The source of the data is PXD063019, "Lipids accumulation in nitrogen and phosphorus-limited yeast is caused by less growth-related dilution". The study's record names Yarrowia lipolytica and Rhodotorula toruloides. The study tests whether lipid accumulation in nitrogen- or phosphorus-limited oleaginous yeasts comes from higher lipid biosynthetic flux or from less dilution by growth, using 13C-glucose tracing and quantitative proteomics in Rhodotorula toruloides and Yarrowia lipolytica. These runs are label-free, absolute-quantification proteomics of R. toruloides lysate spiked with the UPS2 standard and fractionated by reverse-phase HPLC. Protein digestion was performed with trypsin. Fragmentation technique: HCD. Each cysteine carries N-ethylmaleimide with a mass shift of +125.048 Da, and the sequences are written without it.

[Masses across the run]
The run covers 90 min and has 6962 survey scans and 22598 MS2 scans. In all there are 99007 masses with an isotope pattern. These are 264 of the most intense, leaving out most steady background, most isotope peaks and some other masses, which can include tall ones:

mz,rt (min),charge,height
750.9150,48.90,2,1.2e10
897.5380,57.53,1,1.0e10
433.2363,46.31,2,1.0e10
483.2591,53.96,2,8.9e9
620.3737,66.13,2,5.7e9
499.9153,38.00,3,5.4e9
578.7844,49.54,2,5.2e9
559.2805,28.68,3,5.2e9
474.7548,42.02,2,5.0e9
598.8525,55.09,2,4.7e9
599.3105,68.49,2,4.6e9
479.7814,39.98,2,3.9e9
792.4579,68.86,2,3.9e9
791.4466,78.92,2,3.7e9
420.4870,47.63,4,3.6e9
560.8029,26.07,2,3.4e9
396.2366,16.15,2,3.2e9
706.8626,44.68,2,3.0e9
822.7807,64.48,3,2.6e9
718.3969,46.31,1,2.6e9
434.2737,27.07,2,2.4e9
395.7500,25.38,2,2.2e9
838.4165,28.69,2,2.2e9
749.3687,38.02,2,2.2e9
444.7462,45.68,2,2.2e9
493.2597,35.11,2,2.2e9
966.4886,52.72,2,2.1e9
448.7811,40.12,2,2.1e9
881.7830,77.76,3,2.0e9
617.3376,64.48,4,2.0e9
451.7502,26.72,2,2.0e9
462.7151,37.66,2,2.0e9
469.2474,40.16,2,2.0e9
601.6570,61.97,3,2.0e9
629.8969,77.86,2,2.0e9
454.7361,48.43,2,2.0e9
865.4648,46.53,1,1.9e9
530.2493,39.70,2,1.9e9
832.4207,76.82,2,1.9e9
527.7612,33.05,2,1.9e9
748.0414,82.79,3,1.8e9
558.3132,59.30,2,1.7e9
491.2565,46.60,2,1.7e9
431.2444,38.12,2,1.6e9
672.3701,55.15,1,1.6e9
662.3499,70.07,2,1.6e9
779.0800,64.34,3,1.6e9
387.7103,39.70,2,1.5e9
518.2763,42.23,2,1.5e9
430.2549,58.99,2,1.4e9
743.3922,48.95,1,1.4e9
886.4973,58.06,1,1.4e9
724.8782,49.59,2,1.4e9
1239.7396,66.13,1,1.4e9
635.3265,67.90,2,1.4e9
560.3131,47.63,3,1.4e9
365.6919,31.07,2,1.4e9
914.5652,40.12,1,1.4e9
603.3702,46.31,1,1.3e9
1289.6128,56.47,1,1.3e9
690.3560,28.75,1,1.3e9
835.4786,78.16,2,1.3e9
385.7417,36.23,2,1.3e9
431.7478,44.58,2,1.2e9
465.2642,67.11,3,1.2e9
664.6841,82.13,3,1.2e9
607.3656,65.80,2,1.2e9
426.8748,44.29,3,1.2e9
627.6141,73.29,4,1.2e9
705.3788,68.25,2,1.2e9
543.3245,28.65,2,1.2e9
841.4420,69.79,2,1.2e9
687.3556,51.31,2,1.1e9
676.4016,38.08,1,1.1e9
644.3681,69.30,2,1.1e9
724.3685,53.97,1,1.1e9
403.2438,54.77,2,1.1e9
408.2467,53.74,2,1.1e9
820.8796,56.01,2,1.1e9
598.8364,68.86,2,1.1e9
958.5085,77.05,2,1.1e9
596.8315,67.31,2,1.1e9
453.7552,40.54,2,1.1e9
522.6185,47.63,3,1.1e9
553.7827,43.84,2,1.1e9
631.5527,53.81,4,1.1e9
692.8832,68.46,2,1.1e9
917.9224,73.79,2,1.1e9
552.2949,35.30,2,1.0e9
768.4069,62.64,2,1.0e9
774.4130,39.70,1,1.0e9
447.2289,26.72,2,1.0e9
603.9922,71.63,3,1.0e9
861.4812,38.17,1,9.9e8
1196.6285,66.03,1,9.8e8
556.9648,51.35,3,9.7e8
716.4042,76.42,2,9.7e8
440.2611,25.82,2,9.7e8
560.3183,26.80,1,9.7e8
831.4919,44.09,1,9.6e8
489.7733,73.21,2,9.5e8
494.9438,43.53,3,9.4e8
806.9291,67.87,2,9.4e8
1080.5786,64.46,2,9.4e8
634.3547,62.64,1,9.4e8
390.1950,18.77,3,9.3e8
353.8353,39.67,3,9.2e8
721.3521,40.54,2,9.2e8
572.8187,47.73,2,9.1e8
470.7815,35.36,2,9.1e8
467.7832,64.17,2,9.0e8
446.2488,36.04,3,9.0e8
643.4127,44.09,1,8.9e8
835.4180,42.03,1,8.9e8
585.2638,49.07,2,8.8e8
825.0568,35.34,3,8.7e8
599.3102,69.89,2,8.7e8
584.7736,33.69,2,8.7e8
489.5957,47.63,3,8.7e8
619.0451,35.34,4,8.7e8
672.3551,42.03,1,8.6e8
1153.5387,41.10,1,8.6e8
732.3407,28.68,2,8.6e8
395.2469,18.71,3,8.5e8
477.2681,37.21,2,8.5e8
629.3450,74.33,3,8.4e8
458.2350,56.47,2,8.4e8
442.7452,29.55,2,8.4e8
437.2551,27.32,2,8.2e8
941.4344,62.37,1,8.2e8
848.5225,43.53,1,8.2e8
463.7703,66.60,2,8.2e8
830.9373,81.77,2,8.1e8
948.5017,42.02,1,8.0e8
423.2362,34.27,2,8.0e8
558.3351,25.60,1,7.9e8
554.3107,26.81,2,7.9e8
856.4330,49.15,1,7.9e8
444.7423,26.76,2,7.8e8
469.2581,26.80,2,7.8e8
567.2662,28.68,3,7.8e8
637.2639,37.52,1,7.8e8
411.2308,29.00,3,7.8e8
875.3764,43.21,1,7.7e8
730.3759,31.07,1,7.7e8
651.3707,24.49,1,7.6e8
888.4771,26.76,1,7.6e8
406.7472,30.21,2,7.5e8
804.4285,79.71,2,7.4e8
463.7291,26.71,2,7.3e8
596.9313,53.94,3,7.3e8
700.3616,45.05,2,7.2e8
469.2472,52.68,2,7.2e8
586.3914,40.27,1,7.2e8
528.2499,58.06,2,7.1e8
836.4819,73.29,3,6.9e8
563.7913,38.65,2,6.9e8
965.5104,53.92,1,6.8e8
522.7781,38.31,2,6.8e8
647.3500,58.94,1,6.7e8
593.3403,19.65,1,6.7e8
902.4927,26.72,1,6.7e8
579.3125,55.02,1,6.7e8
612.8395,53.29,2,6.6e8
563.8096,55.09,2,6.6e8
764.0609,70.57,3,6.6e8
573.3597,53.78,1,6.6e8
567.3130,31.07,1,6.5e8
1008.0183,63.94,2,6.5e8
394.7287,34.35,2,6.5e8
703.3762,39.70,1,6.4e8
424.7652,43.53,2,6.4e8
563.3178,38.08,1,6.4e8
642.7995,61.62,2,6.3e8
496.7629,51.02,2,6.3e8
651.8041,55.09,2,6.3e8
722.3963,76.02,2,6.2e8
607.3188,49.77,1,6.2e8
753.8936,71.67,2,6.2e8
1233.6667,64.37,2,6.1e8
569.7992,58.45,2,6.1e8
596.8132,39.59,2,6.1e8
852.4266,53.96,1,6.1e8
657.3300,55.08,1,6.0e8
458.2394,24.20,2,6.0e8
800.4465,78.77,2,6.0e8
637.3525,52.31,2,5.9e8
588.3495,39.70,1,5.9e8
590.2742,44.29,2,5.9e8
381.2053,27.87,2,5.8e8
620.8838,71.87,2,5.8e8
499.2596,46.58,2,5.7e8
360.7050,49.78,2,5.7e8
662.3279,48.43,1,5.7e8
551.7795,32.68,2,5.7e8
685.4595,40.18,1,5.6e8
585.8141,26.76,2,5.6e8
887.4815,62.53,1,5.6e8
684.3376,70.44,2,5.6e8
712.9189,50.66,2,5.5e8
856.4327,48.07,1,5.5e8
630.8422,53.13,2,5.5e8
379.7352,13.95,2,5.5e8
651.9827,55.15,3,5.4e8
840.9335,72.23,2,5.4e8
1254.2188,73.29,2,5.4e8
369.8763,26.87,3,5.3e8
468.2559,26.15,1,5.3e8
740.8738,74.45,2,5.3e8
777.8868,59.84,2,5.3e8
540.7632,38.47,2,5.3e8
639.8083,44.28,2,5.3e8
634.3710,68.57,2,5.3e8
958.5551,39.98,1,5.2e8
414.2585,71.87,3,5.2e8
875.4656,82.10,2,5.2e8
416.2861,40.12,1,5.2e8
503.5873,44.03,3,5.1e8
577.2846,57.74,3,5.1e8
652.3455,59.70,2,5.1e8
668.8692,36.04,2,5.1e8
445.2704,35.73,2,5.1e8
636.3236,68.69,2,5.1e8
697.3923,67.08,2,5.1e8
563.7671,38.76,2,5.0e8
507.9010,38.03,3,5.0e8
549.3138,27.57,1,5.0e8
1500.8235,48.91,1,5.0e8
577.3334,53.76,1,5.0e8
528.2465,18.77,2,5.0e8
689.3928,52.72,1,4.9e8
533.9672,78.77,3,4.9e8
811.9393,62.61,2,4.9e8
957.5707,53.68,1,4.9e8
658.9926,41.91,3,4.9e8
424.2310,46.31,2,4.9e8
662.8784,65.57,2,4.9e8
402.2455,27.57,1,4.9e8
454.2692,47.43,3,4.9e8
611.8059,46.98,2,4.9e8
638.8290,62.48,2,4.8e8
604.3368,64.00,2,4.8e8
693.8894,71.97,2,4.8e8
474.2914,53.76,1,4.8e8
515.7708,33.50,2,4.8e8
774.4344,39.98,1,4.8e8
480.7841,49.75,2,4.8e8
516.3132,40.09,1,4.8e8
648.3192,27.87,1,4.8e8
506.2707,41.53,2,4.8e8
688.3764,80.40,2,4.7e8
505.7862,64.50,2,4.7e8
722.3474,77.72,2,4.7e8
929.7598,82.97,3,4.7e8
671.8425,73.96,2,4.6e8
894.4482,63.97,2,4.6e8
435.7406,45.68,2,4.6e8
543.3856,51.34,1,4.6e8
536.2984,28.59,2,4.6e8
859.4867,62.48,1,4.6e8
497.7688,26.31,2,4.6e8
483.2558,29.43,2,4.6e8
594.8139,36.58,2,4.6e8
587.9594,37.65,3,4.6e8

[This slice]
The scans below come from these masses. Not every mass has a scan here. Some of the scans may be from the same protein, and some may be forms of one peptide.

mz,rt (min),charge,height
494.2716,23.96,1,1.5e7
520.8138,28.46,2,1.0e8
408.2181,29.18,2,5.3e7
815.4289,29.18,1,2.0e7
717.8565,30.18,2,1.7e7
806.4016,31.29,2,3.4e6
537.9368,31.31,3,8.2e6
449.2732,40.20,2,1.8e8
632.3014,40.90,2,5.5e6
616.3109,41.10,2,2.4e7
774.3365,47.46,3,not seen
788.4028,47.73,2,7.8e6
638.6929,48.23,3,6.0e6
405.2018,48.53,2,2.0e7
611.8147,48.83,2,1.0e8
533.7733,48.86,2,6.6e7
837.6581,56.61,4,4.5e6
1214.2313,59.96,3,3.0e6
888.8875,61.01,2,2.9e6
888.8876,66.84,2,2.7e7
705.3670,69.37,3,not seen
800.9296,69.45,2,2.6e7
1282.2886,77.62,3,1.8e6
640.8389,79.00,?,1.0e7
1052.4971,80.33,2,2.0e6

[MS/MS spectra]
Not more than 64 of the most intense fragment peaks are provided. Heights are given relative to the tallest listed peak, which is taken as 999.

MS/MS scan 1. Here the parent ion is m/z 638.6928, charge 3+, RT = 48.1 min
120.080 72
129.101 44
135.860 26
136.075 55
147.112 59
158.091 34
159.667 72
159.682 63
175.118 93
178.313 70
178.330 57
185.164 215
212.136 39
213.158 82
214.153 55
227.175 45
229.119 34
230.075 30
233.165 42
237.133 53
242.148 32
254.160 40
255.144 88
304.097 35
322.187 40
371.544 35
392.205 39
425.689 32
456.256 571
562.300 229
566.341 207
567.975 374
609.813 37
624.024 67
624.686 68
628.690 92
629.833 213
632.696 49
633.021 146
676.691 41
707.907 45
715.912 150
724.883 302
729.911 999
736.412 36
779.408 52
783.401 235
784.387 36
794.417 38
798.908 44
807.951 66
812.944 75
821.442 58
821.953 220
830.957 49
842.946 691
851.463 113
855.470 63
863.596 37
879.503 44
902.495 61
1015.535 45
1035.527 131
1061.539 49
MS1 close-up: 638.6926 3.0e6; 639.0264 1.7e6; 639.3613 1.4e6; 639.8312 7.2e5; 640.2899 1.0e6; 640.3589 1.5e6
Fragment matches: 175.118 is y1, 456.256 is y4, 783.401 is y7, 392.205 is y7^2, 724.883 is y13^2, 851.463 is y15^2, 567.975 is y15^3, 213.158 is b2, 566.341 is b10^2, 729.911 is b13^2, 821.953 is b15^2, 158.091 is y1-17, 254.160 is y2-18, 255.144 is y2-17, 1035.527 is y9-18, 794.417 is y14-17^2, 842.946 is y15-17^2, 812.944 is b15-18^2, 185.164 is a2, 632.696 is prec-18^3, 633.021 is prec-17^3, 214.153 is QL-28 internal, 242.148 is QL internal
Proposed sequence: VIPRPGQLNRPTEPSPR
Match confidence: fairly high, 90%

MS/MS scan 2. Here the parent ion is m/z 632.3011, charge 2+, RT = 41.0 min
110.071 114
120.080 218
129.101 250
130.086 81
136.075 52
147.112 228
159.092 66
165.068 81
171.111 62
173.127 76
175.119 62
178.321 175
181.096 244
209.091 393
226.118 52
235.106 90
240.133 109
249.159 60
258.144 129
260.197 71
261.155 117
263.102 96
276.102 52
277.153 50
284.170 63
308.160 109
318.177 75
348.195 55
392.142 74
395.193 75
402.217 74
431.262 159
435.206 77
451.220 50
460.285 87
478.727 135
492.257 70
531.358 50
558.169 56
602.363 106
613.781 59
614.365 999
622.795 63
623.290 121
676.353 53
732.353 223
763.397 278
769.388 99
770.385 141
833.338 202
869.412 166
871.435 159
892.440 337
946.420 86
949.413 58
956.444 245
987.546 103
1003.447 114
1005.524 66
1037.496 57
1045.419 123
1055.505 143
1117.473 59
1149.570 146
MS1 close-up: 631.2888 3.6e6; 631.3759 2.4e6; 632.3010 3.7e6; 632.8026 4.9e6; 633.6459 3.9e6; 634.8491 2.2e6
Fragment matches: no ion series assigned
Proposed sequence: no confident match

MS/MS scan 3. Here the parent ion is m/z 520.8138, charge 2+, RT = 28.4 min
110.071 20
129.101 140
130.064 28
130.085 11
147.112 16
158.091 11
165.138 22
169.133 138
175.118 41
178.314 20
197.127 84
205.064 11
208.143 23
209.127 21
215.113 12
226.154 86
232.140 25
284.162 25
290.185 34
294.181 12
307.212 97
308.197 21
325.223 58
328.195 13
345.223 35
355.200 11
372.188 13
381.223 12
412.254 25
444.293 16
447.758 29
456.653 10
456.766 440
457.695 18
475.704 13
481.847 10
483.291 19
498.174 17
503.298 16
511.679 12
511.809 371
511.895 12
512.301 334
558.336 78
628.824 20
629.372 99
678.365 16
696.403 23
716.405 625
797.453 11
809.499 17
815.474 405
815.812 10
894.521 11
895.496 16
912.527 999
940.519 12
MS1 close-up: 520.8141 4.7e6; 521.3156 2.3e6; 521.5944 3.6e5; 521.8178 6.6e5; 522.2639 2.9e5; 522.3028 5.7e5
Fragment matches: 175.118 is y1, 232.140 is y2, 345.223 is y3, 444.293 is y4, 558.336 is y5, 629.372 is y6, 716.405 is y7, 815.474 is y8, 912.527 is y9, 456.766 is y9^2, 226.154 is b2, 325.223 is b3, 412.254 is b4, 483.291 is b5, 696.403 is b7, 158.091 is y1-17, 215.113 is y2-17, 328.195 is y3-17, 894.521 is y9-18, 895.496 is y9-17, 447.758 is y9-18^2, 208.143 is b2-18, 209.127 is b2-17, 307.212 is b3-18, 308.197 is b3-17, 511.809 is prec-18^2, 512.301 is prec-17^2, 169.133 is PV-28 internal, 197.127 is PV internal, 284.162 is PVS internal, 355.200 is PVSA internal, 372.188 is VSAN internal
Proposed sequence: KPVSANVLGR
Match confidence: high, 99%

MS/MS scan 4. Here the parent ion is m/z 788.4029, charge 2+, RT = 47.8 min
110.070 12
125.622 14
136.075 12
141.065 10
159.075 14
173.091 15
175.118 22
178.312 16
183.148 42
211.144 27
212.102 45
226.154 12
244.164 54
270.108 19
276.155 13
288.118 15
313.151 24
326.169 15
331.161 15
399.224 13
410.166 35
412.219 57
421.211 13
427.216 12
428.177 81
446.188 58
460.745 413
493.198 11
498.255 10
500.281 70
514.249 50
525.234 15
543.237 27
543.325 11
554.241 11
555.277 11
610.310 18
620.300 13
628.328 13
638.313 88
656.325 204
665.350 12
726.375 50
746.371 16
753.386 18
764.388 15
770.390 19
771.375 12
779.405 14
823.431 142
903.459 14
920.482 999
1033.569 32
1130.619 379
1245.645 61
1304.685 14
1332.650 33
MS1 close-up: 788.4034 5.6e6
Fragment matches: 175.118 is y1, 500.281 is y4, 726.375 is y6, 823.431 is y7, 412.219 is y7^2, 920.482 is y8, 460.745 is y8^2, 1033.569 is y9, 1130.619 is y10, 1245.645 is y11, 159.075 is b2, 331.161 is b4, 446.188 is b5, 543.237 is b6, 656.325 is b7, 903.459 is y8-17, 141.065 is b2-18, 212.102 is b3-18, 313.151 is b4-18, 428.177 is b5-18, 525.234 is b6-18, 638.313 is b7-18, 628.328 is a7, 779.405 is prec-18^2, 173.091 is TA internal, 183.148 is PL-28 internal, 211.144 is PL internal, 270.108 is ATD-18 internal, 288.118 is ATD internal, 326.169 is DPL internal, 427.216 is TDPL internal
Proposed sequence: GTATDPLPPPEPVER
Match confidence: low, 50%
Alternative assignments: GTATDPIPPPEPVER (low, 50%)

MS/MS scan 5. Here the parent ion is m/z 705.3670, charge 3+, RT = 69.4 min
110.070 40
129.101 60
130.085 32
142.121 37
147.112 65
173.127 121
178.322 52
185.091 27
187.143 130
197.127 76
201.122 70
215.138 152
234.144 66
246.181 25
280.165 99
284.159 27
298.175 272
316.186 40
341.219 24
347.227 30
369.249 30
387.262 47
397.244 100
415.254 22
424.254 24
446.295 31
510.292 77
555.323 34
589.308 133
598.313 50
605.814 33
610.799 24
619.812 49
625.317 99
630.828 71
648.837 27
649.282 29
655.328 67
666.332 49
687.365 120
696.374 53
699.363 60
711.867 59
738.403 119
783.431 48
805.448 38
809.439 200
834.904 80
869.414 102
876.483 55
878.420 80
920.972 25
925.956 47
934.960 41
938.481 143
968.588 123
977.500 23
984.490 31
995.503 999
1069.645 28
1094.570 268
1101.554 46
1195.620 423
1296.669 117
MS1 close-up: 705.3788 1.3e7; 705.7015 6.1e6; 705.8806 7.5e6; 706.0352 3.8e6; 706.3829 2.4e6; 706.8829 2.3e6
Fragment matches: 147.112 is y1, 246.181 is y2, 446.295 is y4, 805.448 is y7, 876.483 is y8, 666.332 is y13^2, 555.323 is b5, 783.431 is b7, 1101.554 is b11, 619.812 is b12^2, 655.328 is b13^2, 711.867 is b14^2, 834.904 is b16^2, 878.420 is b17^2, 934.960 is b18^2, 984.490 is b19^2, 129.101 is y1-18, 130.085 is y1-17, 215.138 is y4-17^2, 610.799 is b12-18^2, 869.414 is b17-18^2, 925.956 is b18-18^2, 699.363 is prec-18^3, 110.070 is immonium H
Proposed sequence: RLGLDIDGSSSHALMDSIVK
Match confidence: high, 99%
Apparently also in the isolation window: ITTVGEAIDYISK, 2+, precursor 705.38. Ions: 234.144 is y2, 316.186 is b3, 347.227 is y3, 415.254 is b4, 510.292 is y4, 625.317 is y5, 738.403 is y6, 809.439 is y7, 938.481 is y8, 995.503 is y9, 1094.570 is y10, 1195.620 is y11, 1296.669 is y12

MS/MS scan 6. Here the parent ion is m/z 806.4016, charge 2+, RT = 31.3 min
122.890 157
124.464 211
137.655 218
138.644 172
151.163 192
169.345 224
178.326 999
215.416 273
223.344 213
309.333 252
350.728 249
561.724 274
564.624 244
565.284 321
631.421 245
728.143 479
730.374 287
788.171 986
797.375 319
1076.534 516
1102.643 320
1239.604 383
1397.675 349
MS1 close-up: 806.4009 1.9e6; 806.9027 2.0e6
Fragment matches: 1076.534 is y10, 1239.604 is y11, 1397.675 is y13
Proposed sequence: LTASYGTISQGDRDK
Match confidence: low, 60%
Alternative assignments: another sequence or form (low, 40%)

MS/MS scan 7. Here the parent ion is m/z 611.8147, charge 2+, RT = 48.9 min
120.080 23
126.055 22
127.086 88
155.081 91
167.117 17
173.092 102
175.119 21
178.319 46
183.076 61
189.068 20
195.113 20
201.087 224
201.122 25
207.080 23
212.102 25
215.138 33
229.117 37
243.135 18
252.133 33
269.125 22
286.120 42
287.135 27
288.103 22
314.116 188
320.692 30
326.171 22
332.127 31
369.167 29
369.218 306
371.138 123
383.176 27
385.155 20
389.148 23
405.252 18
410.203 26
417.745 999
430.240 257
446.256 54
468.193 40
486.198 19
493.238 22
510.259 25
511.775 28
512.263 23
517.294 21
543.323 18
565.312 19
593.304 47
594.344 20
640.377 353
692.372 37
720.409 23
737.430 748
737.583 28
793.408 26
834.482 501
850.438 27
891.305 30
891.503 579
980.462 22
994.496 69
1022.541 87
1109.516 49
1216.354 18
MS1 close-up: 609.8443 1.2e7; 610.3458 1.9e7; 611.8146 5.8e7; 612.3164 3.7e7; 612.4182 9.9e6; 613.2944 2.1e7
Fragment matches: 175.119 is y1, 430.240 is y4, 543.323 is y5, 640.377 is y6, 320.692 is y6^2, 737.430 is y7, 369.218 is y7^2, 834.482 is y8, 417.745 is y8^2, 891.503 is y9, 446.256 is y9^2, 1022.541 is y10, 511.775 is y10^2, 201.087 is b2, 332.127 is b3, 389.148 is b4, 486.198 is b5, 720.409 is y7-17, 183.076 is b2-18, 314.116 is b3-18, 371.138 is b4-18, 468.193 is b5-18, 173.092 is a2, 127.086 is GP-28 internal, 155.081 is GP internal, 167.117 is PP-28 internal, 189.068 is MG internal, 195.113 is PP internal, 252.133 is GPP internal, 286.120 is MGP internal, 383.176 is MGPP internal
Proposed sequence: EAMGPPPLPSAR
Match confidence: high, 99%
Apparently also in the isolation window: LDGSGTFQLER, 2+, precursor 611.81. Ions: 229.117 is b2, 692.372 is y5, 850.438 is y7, 994.496 is y9, 1109.516 is y10

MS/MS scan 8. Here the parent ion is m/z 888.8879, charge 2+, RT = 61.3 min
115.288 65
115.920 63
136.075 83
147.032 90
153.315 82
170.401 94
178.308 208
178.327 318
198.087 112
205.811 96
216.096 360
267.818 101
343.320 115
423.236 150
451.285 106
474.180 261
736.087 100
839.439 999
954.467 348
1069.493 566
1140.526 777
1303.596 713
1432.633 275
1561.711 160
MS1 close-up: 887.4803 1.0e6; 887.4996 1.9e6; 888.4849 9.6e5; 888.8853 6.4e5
Fragment matches: 423.236 is y3, 839.439 is y7, 954.467 is y8, 1069.493 is y9, 1140.526 is y10, 1303.596 is y11, 1432.633 is y12, 216.096 is b2, 474.180 is b4, 198.087 is b2-18, 136.075 is immonium Y
Proposed sequence: NTEEYADDPFTATFR
Match confidence: high, 99%

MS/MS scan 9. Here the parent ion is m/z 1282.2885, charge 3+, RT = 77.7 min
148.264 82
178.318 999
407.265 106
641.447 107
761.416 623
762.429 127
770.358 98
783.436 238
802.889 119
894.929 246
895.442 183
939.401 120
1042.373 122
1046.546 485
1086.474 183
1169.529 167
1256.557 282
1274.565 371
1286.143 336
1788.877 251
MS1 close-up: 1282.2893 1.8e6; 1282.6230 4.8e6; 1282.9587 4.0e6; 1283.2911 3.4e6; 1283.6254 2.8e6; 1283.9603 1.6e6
Fragment matches: 761.416 is y7, 1046.546 is y10, 802.889 is y16^2, 894.929 is y18^2, 1286.143 is y25^2, 939.401 is b9, 1086.474 is b10, 1274.565 is b12, 1169.529 is b11-18, 1256.557 is b12-18, 407.265 is PPVL internal
Proposed sequence: ADLESHQSAFTSPPVLTFQPSPSADSTPSTPPLSYGK
Match confidence: low, 60%
Alternative assignments: another sequence or form (low, 40%)

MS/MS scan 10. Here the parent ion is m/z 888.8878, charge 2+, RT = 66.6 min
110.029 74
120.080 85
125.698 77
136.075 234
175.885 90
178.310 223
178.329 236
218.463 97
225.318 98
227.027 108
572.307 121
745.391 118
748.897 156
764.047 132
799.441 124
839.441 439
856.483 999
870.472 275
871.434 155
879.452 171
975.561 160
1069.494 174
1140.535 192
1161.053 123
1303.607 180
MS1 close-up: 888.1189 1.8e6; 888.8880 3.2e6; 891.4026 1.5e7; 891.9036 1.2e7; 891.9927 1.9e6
The same precursor as scan 8, but 5 min later. Recurring here: scan 8's y7, y9, y10 and y11.
Fragment matches: 839.441 is y7, 1069.494 is y9, 1140.535 is y10, 1303.607 is y11, 120.080 is immonium F, 136.075 is immonium Y
Proposed sequence: NTEEYADDPFTATFR
Match confidence: fairly high, 90%

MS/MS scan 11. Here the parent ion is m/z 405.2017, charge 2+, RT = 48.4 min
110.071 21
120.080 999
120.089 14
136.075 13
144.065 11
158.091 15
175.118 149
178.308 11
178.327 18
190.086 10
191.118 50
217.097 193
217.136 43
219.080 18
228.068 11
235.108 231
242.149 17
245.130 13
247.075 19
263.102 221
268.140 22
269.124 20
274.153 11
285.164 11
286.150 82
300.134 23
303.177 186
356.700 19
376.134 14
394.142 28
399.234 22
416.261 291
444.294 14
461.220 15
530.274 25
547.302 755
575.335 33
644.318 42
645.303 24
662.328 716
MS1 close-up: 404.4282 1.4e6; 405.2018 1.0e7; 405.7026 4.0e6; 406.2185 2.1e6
Fragment matches: 175.118 is y1, 303.177 is y3, 416.261 is y4, 547.302 is y5, 274.153 is y5^2, 662.328 is y6, 263.102 is b2, 394.142 is b3, 158.091 is y1-17, 285.164 is y3-18, 286.150 is y3-17, 399.234 is y4-17, 530.274 is y5-17, 644.318 is y6-18, 645.303 is y6-17, 376.134 is b3-18, 235.108 is a2, 217.136 is MI-28 internal, 219.080 is DM-28 internal, 242.149 is IGA internal, 245.130 is MI internal, 247.075 is DM internal, 120.080 is immonium F
Proposed sequence: FDMIGAR
Match confidence: medium, 65%
Alternative assignments: FDIMGAR (very low, 10%); another sequence or form (very low, 25%)

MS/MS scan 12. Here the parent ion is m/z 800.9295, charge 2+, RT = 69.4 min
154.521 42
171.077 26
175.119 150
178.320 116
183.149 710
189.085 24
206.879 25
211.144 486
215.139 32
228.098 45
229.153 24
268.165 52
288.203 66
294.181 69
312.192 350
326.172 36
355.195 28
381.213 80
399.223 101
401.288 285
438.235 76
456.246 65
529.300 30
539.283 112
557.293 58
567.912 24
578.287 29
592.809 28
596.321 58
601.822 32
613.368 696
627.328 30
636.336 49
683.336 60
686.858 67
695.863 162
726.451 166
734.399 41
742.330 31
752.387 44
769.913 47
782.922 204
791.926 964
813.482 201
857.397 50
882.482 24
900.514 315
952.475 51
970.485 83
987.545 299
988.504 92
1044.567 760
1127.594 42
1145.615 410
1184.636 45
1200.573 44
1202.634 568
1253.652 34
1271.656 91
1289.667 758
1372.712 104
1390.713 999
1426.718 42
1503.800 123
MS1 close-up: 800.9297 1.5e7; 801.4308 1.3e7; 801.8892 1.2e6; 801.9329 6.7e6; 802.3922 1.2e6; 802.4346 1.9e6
Fragment matches: 175.119 is y1, 288.203 is y2, 401.288 is y3, 613.368 is y5, 726.451 is y6, 813.482 is y7, 900.514 is y8, 987.545 is y9, 1044.567 is y10, 1145.615 is y11, 1202.634 is y12, 601.822 is y12^2, 1289.667 is y13, 1390.713 is y14, 695.863 is y14^2, 1503.800 is y15, 211.144 is b2, 312.192 is b3, 399.223 is b4, 456.246 is b5, 557.293 is b6, 1200.573 is b13, 1184.636 is y12-18, 1271.656 is y13-18, 636.336 is y13-18^2, 1372.712 is y14-18, 686.858 is y14-18^2, 294.181 is b3-18, 381.213 is b4-18, 438.235 is b5-18, 539.283 is b6-18, 683.336 is b8-18, 857.397 is b10-18, 970.485 is b11-18, 183.149 is a2, 529.300 is a6, 791.926 is prec-18^2, 171.077 is TS-18 internal, 189.085 is TS internal, 215.139 is LT internal, 326.172 is LPD internal
Proposed sequence: PLTSGTGSSSLPDLLR
Match confidence: high, 99%

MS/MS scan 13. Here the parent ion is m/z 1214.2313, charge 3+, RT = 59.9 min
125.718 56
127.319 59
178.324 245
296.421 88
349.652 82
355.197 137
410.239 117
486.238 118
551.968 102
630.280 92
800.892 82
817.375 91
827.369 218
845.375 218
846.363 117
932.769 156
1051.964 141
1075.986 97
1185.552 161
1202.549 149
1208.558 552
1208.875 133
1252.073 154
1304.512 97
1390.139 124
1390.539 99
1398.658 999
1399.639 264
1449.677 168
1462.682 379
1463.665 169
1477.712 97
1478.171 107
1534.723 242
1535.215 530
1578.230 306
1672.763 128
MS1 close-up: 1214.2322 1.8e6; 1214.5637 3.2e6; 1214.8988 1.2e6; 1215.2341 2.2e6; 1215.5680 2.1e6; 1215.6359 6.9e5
Fragment matches: 1462.682 is y15, 1208.558 is y25^2, 1252.073 is y26^2, 1398.658 is y29^2, 1534.723 is y33^2, 1578.230 is y34^2, 355.197 is b4, 486.238 is b5, 845.375 is b10, 1390.139 is y29-17^2, 827.369 is b10-18, 1535.215 is y33^2 13C
Proposed sequence: SPLGMSGGGTPPVSTAAAGGMAWHPTTSGQSQSGAAQSR
Match confidence: low, 60%
Alternative assignments: another sequence or form (low, 40%)

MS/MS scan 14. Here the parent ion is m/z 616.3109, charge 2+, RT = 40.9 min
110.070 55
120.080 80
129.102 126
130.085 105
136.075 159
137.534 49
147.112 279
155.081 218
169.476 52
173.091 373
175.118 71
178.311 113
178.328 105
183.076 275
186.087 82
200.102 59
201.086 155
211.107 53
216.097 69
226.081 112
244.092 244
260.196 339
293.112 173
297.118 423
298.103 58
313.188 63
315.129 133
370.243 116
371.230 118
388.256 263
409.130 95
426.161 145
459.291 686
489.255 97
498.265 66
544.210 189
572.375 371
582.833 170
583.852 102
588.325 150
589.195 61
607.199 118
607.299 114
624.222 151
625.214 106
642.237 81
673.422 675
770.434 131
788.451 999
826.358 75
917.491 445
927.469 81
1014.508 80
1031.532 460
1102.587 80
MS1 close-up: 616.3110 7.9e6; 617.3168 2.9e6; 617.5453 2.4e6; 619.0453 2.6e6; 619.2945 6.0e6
Fragment matches: 147.112 is y1, 260.196 is y2, 388.256 is y3, 459.291 is y4, 572.375 is y5, 673.422 is y6, 788.451 is y7, 917.491 is y8, 1031.532 is y9, 201.086 is b2, 315.129 is b3, 129.102 is y1-18, 130.085 is y1-17, 370.243 is y3-18, 371.230 is y3-17, 770.434 is y7-18, 1014.508 is y9-17, 183.076 is b2-18, 297.118 is b3-18, 298.103 is b3-17, 426.161 is b4-18, 642.237 is b6-18, 826.358 is b8-18, 173.091 is a2, 186.087 is AN internal, 200.102 is AQ internal, 216.097 is NE-28 internal, 226.081 is NE-18 internal, 244.092 is NE internal, 313.188 is LAQ internal
Proposed sequence: EANEDTLAQLK
Match confidence: high, 99%

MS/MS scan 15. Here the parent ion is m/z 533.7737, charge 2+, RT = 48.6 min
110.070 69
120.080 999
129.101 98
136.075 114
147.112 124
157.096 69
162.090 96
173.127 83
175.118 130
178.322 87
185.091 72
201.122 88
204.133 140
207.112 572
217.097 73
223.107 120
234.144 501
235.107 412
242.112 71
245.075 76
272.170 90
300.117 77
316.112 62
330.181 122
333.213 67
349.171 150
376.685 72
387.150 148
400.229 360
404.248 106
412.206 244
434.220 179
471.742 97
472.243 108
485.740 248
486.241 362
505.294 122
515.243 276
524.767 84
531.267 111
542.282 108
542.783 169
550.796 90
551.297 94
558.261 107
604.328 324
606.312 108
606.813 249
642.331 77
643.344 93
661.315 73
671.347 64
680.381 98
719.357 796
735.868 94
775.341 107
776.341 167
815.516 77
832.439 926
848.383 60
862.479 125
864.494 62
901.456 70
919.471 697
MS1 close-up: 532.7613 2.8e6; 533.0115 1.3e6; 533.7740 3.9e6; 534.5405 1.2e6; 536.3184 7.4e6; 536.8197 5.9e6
Fragment matches: 147.112 is y1, 234.144 is y2, 333.213 is y3, 404.248 is y4, 604.328 is y6, 719.357 is y7, 832.439 is y8, 919.471 is y9, 235.107 is b2, 129.101 is y1-18, 901.456 is y9-18, 217.097 is b2-18, 330.181 is b3-18, 207.112 is a2, 524.767 is prec-18^2, 173.127 is SL-28 internal, 201.122 is SL internal, 316.112 is DAE internal, 387.150 is DAEA internal, 120.080 is immonium F
Proposed sequence: FSLDAEAVSK
Match confidence: high, 99%

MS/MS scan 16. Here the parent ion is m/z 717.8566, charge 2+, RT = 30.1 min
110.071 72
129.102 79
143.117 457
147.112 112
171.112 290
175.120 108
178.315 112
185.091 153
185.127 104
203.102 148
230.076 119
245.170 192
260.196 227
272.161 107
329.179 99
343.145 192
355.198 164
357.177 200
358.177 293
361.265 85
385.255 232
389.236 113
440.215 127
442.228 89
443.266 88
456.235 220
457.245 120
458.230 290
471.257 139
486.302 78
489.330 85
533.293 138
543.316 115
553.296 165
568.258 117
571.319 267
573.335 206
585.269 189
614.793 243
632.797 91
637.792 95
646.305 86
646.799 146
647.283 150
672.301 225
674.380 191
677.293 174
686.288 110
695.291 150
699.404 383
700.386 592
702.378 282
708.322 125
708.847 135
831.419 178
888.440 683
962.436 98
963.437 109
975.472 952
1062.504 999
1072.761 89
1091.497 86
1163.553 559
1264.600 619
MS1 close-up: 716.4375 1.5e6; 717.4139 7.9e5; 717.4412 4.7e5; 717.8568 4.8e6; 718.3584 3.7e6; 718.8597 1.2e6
Fragment matches: 175.120 is y1, 385.255 is y3, 486.302 is y4, 573.335 is y5, 702.378 is y6, 831.419 is y7, 888.440 is y8, 975.472 is y9, 1062.504 is y10, 1163.553 is y11, 1264.600 is y12, 171.112 is b2, 272.161 is b3, 355.198 is b4-18, 442.228 is b5-18, 143.117 is a2, 708.847 is prec-18^2, 185.091 is TT-18 internal, 203.102 is TT internal
Proposed sequence: AVTTSSGEESTPLR
Match confidence: high, 99%

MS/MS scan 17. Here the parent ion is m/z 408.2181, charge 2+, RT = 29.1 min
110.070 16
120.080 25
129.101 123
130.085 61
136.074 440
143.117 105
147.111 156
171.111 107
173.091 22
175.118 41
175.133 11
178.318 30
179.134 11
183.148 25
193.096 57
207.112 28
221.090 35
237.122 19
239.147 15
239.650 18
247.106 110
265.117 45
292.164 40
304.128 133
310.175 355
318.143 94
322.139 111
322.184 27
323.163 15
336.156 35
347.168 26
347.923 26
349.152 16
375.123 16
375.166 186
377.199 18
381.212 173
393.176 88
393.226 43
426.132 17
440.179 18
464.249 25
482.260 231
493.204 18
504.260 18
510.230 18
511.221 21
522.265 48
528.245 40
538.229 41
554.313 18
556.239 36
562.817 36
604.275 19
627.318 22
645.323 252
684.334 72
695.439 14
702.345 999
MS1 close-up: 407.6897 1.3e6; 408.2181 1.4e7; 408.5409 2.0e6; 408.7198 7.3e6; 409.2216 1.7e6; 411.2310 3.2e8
Fragment matches: 147.111 is y1, 310.175 is y2, 381.212 is y3, 482.260 is y4, 645.323 is y5, 323.163 is y5^2, 702.345 is y6, 171.111 is b2, 129.101 is y1-18, 130.085 is y1-17, 292.164 is y2-18, 464.249 is y4-18, 627.318 is y5-18, 684.334 is y6-18, 143.117 is a2, 173.091 is TA internal, 193.096 is GY-28 internal, 221.090 is GY internal, 237.122 is YT-28 internal, 247.106 is YT-18 internal, 265.117 is YT internal, 304.128 is GYT-18 internal, 318.143 is YTA-18 internal, 322.139 is GYT internal, 336.156 is YTA internal, 393.176 is GYTA internal, 136.074 is immonium Y
Proposed sequence: LGYTAYK
Match confidence: high, 99%

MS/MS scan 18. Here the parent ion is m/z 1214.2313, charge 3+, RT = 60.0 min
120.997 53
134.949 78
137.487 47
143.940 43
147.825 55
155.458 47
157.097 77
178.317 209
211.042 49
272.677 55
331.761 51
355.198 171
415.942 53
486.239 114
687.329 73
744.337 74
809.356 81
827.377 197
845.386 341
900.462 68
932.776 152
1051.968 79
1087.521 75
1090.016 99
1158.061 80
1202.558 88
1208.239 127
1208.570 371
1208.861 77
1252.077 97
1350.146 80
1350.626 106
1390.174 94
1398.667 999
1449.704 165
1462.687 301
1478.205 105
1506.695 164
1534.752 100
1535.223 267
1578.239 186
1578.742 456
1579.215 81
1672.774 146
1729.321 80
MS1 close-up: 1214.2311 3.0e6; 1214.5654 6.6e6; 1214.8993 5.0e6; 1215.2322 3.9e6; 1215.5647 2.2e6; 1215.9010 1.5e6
Fragment matches: 1462.687 is y15, 1208.570 is y25^2, 1252.077 is y26^2, 1350.146 is y28^2, 1398.667 is y29^2, 1578.239 is y34^2, 355.198 is b4, 486.239 is b5, 744.337 is b9, 845.386 is b10, 1090.016 is b24^2, 827.377 is b10-18, 157.097 is a2, 1208.239 is prec-18^3, 1578.742 is y34^2 13C
Proposed sequence: SPLGMSGGGTPPVSTAAAGGMAWHPTTSGQSQSGAAQSR
Match confidence: low, 60%
Alternative assignments: another sequence or form (low, 40%)

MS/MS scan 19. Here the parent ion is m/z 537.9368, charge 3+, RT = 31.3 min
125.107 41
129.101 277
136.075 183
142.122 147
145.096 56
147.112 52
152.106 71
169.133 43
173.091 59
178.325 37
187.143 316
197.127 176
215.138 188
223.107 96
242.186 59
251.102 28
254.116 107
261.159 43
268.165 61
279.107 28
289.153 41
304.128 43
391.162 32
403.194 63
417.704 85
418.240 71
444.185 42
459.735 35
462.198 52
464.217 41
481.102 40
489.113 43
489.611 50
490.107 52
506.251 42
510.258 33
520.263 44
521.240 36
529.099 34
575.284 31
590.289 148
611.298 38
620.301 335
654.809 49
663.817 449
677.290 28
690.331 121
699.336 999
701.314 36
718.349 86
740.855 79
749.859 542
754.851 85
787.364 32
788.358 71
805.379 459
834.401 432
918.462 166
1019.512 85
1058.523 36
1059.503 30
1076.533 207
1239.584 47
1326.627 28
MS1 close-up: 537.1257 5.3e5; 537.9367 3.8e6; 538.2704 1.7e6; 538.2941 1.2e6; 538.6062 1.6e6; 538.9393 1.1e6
Fragment matches: 147.112 is y1, 418.240 is y3, 590.289 is y5, 718.349 is y6, 805.379 is y7, 403.194 is y7^2, 918.462 is y8, 459.735 is y8^2, 1019.512 is y9, 510.258 is y9^2, 1076.533 is y10, 1239.584 is y11, 620.301 is y11^2, 1326.627 is y12, 663.817 is y12^2, 699.336 is y13^2, 749.859 is y14^2, 215.138 is b2, 129.101 is y1-18, 701.314 is y6-17, 787.364 is y7-18, 788.358 is y7-17, 1058.523 is y10-18, 1059.503 is y10-17, 611.298 is y11-18^2, 654.809 is y12-18^2, 690.331 is y13-18^2, 740.855 is y14-18^2, 197.127 is b2-18, 268.165 is b3-18, 575.284 is b6-18, 187.143 is a2, 145.096 is TA-28 internal, 173.091 is TA internal, 223.107 is SY-28 internal, 251.102 is SY internal, 444.185 is GDRD internal, 136.075 is immonium Y
Proposed sequence: LTASYGTISQGDRDK
Match confidence: high, 99%

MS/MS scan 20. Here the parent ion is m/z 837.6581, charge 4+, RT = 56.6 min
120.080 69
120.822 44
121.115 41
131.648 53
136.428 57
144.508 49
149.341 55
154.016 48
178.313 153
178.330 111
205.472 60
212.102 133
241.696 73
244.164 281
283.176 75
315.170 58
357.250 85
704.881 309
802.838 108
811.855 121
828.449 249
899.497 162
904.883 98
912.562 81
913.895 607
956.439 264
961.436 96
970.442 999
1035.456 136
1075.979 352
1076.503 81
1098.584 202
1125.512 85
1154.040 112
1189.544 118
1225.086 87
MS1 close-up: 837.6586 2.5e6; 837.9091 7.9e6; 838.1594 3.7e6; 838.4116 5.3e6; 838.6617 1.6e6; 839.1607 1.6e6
Fragment matches: 244.164 is y2, 357.250 is y3, 828.449 is y7, 899.497 is y8, 1098.584 is y11, 704.881 is y15^2, 1035.456 is b10, 811.855 is b17^2, 913.895 is b19^2, 970.442 is b20^2, 1075.979 is b23^2, 1125.512 is b24^2, 1154.040 is b25^2, 1189.544 is b26^2, 1225.086 is b27^2, 802.838 is b17-18^2, 904.883 is b19-18^2, 961.436 is b20-18^2, 212.102 is PGG internal, 120.080 is immonium F
Proposed sequence: VSSSSGHQHQPSGAMGSFGLPGGVGAAASQQQLPK
Match confidence: fairly high, 90%

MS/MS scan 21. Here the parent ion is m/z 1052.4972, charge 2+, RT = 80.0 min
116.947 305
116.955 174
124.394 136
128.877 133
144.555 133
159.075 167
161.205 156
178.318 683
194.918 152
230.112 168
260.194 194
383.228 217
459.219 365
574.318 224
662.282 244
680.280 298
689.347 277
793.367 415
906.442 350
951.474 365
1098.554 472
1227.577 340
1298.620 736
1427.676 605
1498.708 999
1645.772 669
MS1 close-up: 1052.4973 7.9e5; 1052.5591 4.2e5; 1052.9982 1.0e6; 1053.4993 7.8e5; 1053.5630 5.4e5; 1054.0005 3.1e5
Fragment matches: 260.194 is y2, 574.318 is y5, 689.347 is y6, 951.474 is y8, 1098.554 is y9, 1227.577 is y10, 1298.620 is y11, 1427.676 is y12, 1498.708 is y13, 1645.772 is y14, 159.075 is b2, 459.219 is b5, 230.112 is TQ internal
Proposed sequence: SATQAFAEAEFYVDNAELK
Match confidence: high, 99%

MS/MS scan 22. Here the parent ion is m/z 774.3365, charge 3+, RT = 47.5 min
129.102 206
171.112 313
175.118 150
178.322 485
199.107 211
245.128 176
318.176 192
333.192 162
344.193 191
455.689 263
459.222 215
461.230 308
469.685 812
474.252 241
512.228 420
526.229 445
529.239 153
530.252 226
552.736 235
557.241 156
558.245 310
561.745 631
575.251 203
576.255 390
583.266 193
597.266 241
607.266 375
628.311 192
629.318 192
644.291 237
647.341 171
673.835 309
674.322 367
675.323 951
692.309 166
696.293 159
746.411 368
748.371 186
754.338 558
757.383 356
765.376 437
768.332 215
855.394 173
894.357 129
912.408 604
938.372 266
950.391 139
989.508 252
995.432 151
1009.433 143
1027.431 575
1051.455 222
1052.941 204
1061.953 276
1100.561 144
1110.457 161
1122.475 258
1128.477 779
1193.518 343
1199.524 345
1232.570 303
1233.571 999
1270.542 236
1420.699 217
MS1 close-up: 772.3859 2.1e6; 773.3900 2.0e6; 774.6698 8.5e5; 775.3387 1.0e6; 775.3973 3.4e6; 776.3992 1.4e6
Fragment matches: 318.176 is y3, 607.266 is y6, 754.338 is y7, 855.394 is y8, 912.408 is y9, 1027.431 is y10, 1128.477 is y11, 1199.524 is y12, 1270.542 is y13, 692.309 is y14^2, 1061.953 is y20^2, 1110.457 is y21^2, 199.107 is b2, 938.372 is b8, 469.685 is b8^2, 1051.455 is b9, 526.229 is b9^2, 1122.475 is b10, 561.745 is b10^2, 1193.518 is b11, 597.266 is b11^2, 129.102 is y1-18, 1009.433 is y10-18, 1052.941 is y20-18^2, 552.736 is b10-18^2, 696.293 is b13-18^2, 171.112 is a2, 768.332 is prec-18^3
Proposed sequence: TPSEASHCIAATDGTFSSDGNK
Match confidence: high, 99%

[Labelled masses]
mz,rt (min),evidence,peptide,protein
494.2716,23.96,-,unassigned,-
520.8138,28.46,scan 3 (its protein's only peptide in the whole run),KPVSANVLGR,Serine/threonine-protein kinase RIO2 (A0A0K3CBQ7) (rests on one peptide)
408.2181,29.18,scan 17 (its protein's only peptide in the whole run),LGYTAYK,RHTO0S04e04698g1_1 (A0A061APB0) (rests on one peptide)
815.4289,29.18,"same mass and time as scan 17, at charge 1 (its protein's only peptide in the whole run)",LGYTAYK,RHTO0S04e04698g1_1 (A0A061APB0) (rests on one peptide)
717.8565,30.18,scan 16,AVTTSSGEESTPLR,CCR4-NOT transcription complex subunit 4 (A0A2T0ADJ2)
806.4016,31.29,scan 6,LTASYGTISQGDRDK (uncertain),"BY PROTMAP: gi|342320351|gb|EGU12292.1| putative Tubulin binding protein [Rhodotorula glutinis ATCC 204091] (A0A0K3CRB4), if the peptide is right"
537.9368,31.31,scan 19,LTASYGTISQGDRDK,BY PROTMAP: gi|342320351|gb|EGU12292.1| putative Tubulin binding protein [Rhodotorula glutinis ATCC 204091] (A0A0K3CRB4)
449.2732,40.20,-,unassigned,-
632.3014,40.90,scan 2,unassigned,-
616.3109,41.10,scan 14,EANEDTLAQLK,CCR4-NOT transcription complex subunit 4 (A0A2T0ADJ2)
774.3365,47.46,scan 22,TPSEASHCIAATDGTFSSDGNK,CCR4-NOT transcription complex subunit 4 (A0A2T0ADJ2)
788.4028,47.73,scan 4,GTATDPLPPPEPVER (I or L uncertain),BY PROTMAP: gi|342320351|gb|EGU12292.1| putative Tubulin binding protein [Rhodotorula glutinis ATCC 204091] (A0A0K3CRB4)
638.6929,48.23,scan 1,VIPRPGQLNRPTEPSPR,FGENESH: predicted gene_2.406 protein (A0A0K3CDY1)
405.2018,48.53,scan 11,FDMIGAR (uncertain),-
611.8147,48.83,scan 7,EAMGPPPLPSAR,BY PROTMAP: gi|342320351|gb|EGU12292.1| putative Tubulin binding protein [Rhodotorula glutinis ATCC 204091] (A0A0K3CRB4)
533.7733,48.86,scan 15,FSLDAEAVSK,DIS3-like exonuclease 2 (A0A0K3CRX3)
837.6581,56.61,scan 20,VSSSSGHQHQPSGAMGSFGLPGGVGAAASQQQLPK,DIS3-like exonuclease 2 (A0A0K3CRX3)
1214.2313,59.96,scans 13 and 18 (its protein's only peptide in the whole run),SPLGMSGGGTPPVSTAAAGGMAWHPTTSGQSQSGAAQSR (uncertain),"BY PROTMAP: gi|472585715|gb|EMS23266.1| zinc finger, C2H2-type transcription factor [Rhodosporidium toruloides NP11] gi|647400597|emb|CDR46214.1| RHTO0S12e01662g1_1 [Rhodosporidium toruloides] (A0A0K3CU97), if the peptide is right (rests on one peptide)"
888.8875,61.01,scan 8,NTEEYADDPFTATFR,FGENESH: predicted gene_2.406 protein (A0A0K3CDY1)
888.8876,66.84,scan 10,NTEEYADDPFTATFR,FGENESH: predicted gene_2.406 protein (A0A0K3CDY1)
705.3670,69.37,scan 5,RLGLDIDGSSSHALMDSIVK,DIS3-like exonuclease 2 (A0A0K3CRX3)
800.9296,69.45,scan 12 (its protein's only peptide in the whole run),PLTSGTGSSSLPDLLR,Uncharacterized protein (A0A0K3CE06) (rests on one peptide)
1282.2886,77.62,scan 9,ADLESHQSAFTSPPVLTFQPSPSADSTPSTPPLSYGK (uncertain),"BY PROTMAP: gi|342320351|gb|EGU12292.1| putative Tubulin binding protein [Rhodotorula glutinis ATCC 204091] (A0A0K3CRB4), if the peptide is right"
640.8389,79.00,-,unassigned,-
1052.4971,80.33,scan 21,SATQAFAEAEFYVDNAELK,Mini-chromosome maintenance complex-binding protein (A0A511KMH3)

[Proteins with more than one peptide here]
- Scans 1, 8 and 10: 2 peptides of FGENESH: predicted gene_2.406 protein (FGENESH: predicted gene_2.406, A0A0K3CDY1). These scans cover residues 76-92 and 136-150 of its 1773 residues.
- Scans 4, 7 and 19: 3 peptides of BY PROTMAP: gi|342320351|gb|EGU12292.1| putative Tubulin binding protein [Rhodotorula glutinis ATCC 204091] (FGENESH: predicted gene_18.55, A0A0K3CRB4). These scans cover residues 932-946, 1295-1309 and 1564-1575 of its 2701 residues. Scans 6 and 9 may belong here too.
- Scans 5, 15 and 20: 3 peptides of DIS3-like exonuclease 2 (FGENESH: predicted gene_11.273, A0A0K3CRX3). These scans cover residues 368-402, 1125-1144 and 1228-1237 of its 1450 residues.
- Scans 14, 16 and 22: 3 peptides of CCR4-NOT transcription complex subunit 4 (AAT19DRAFT_13089, A0A2T0ADJ2). These scans cover residues 301-311, 355-376 and 627-640 of its 1042 residues.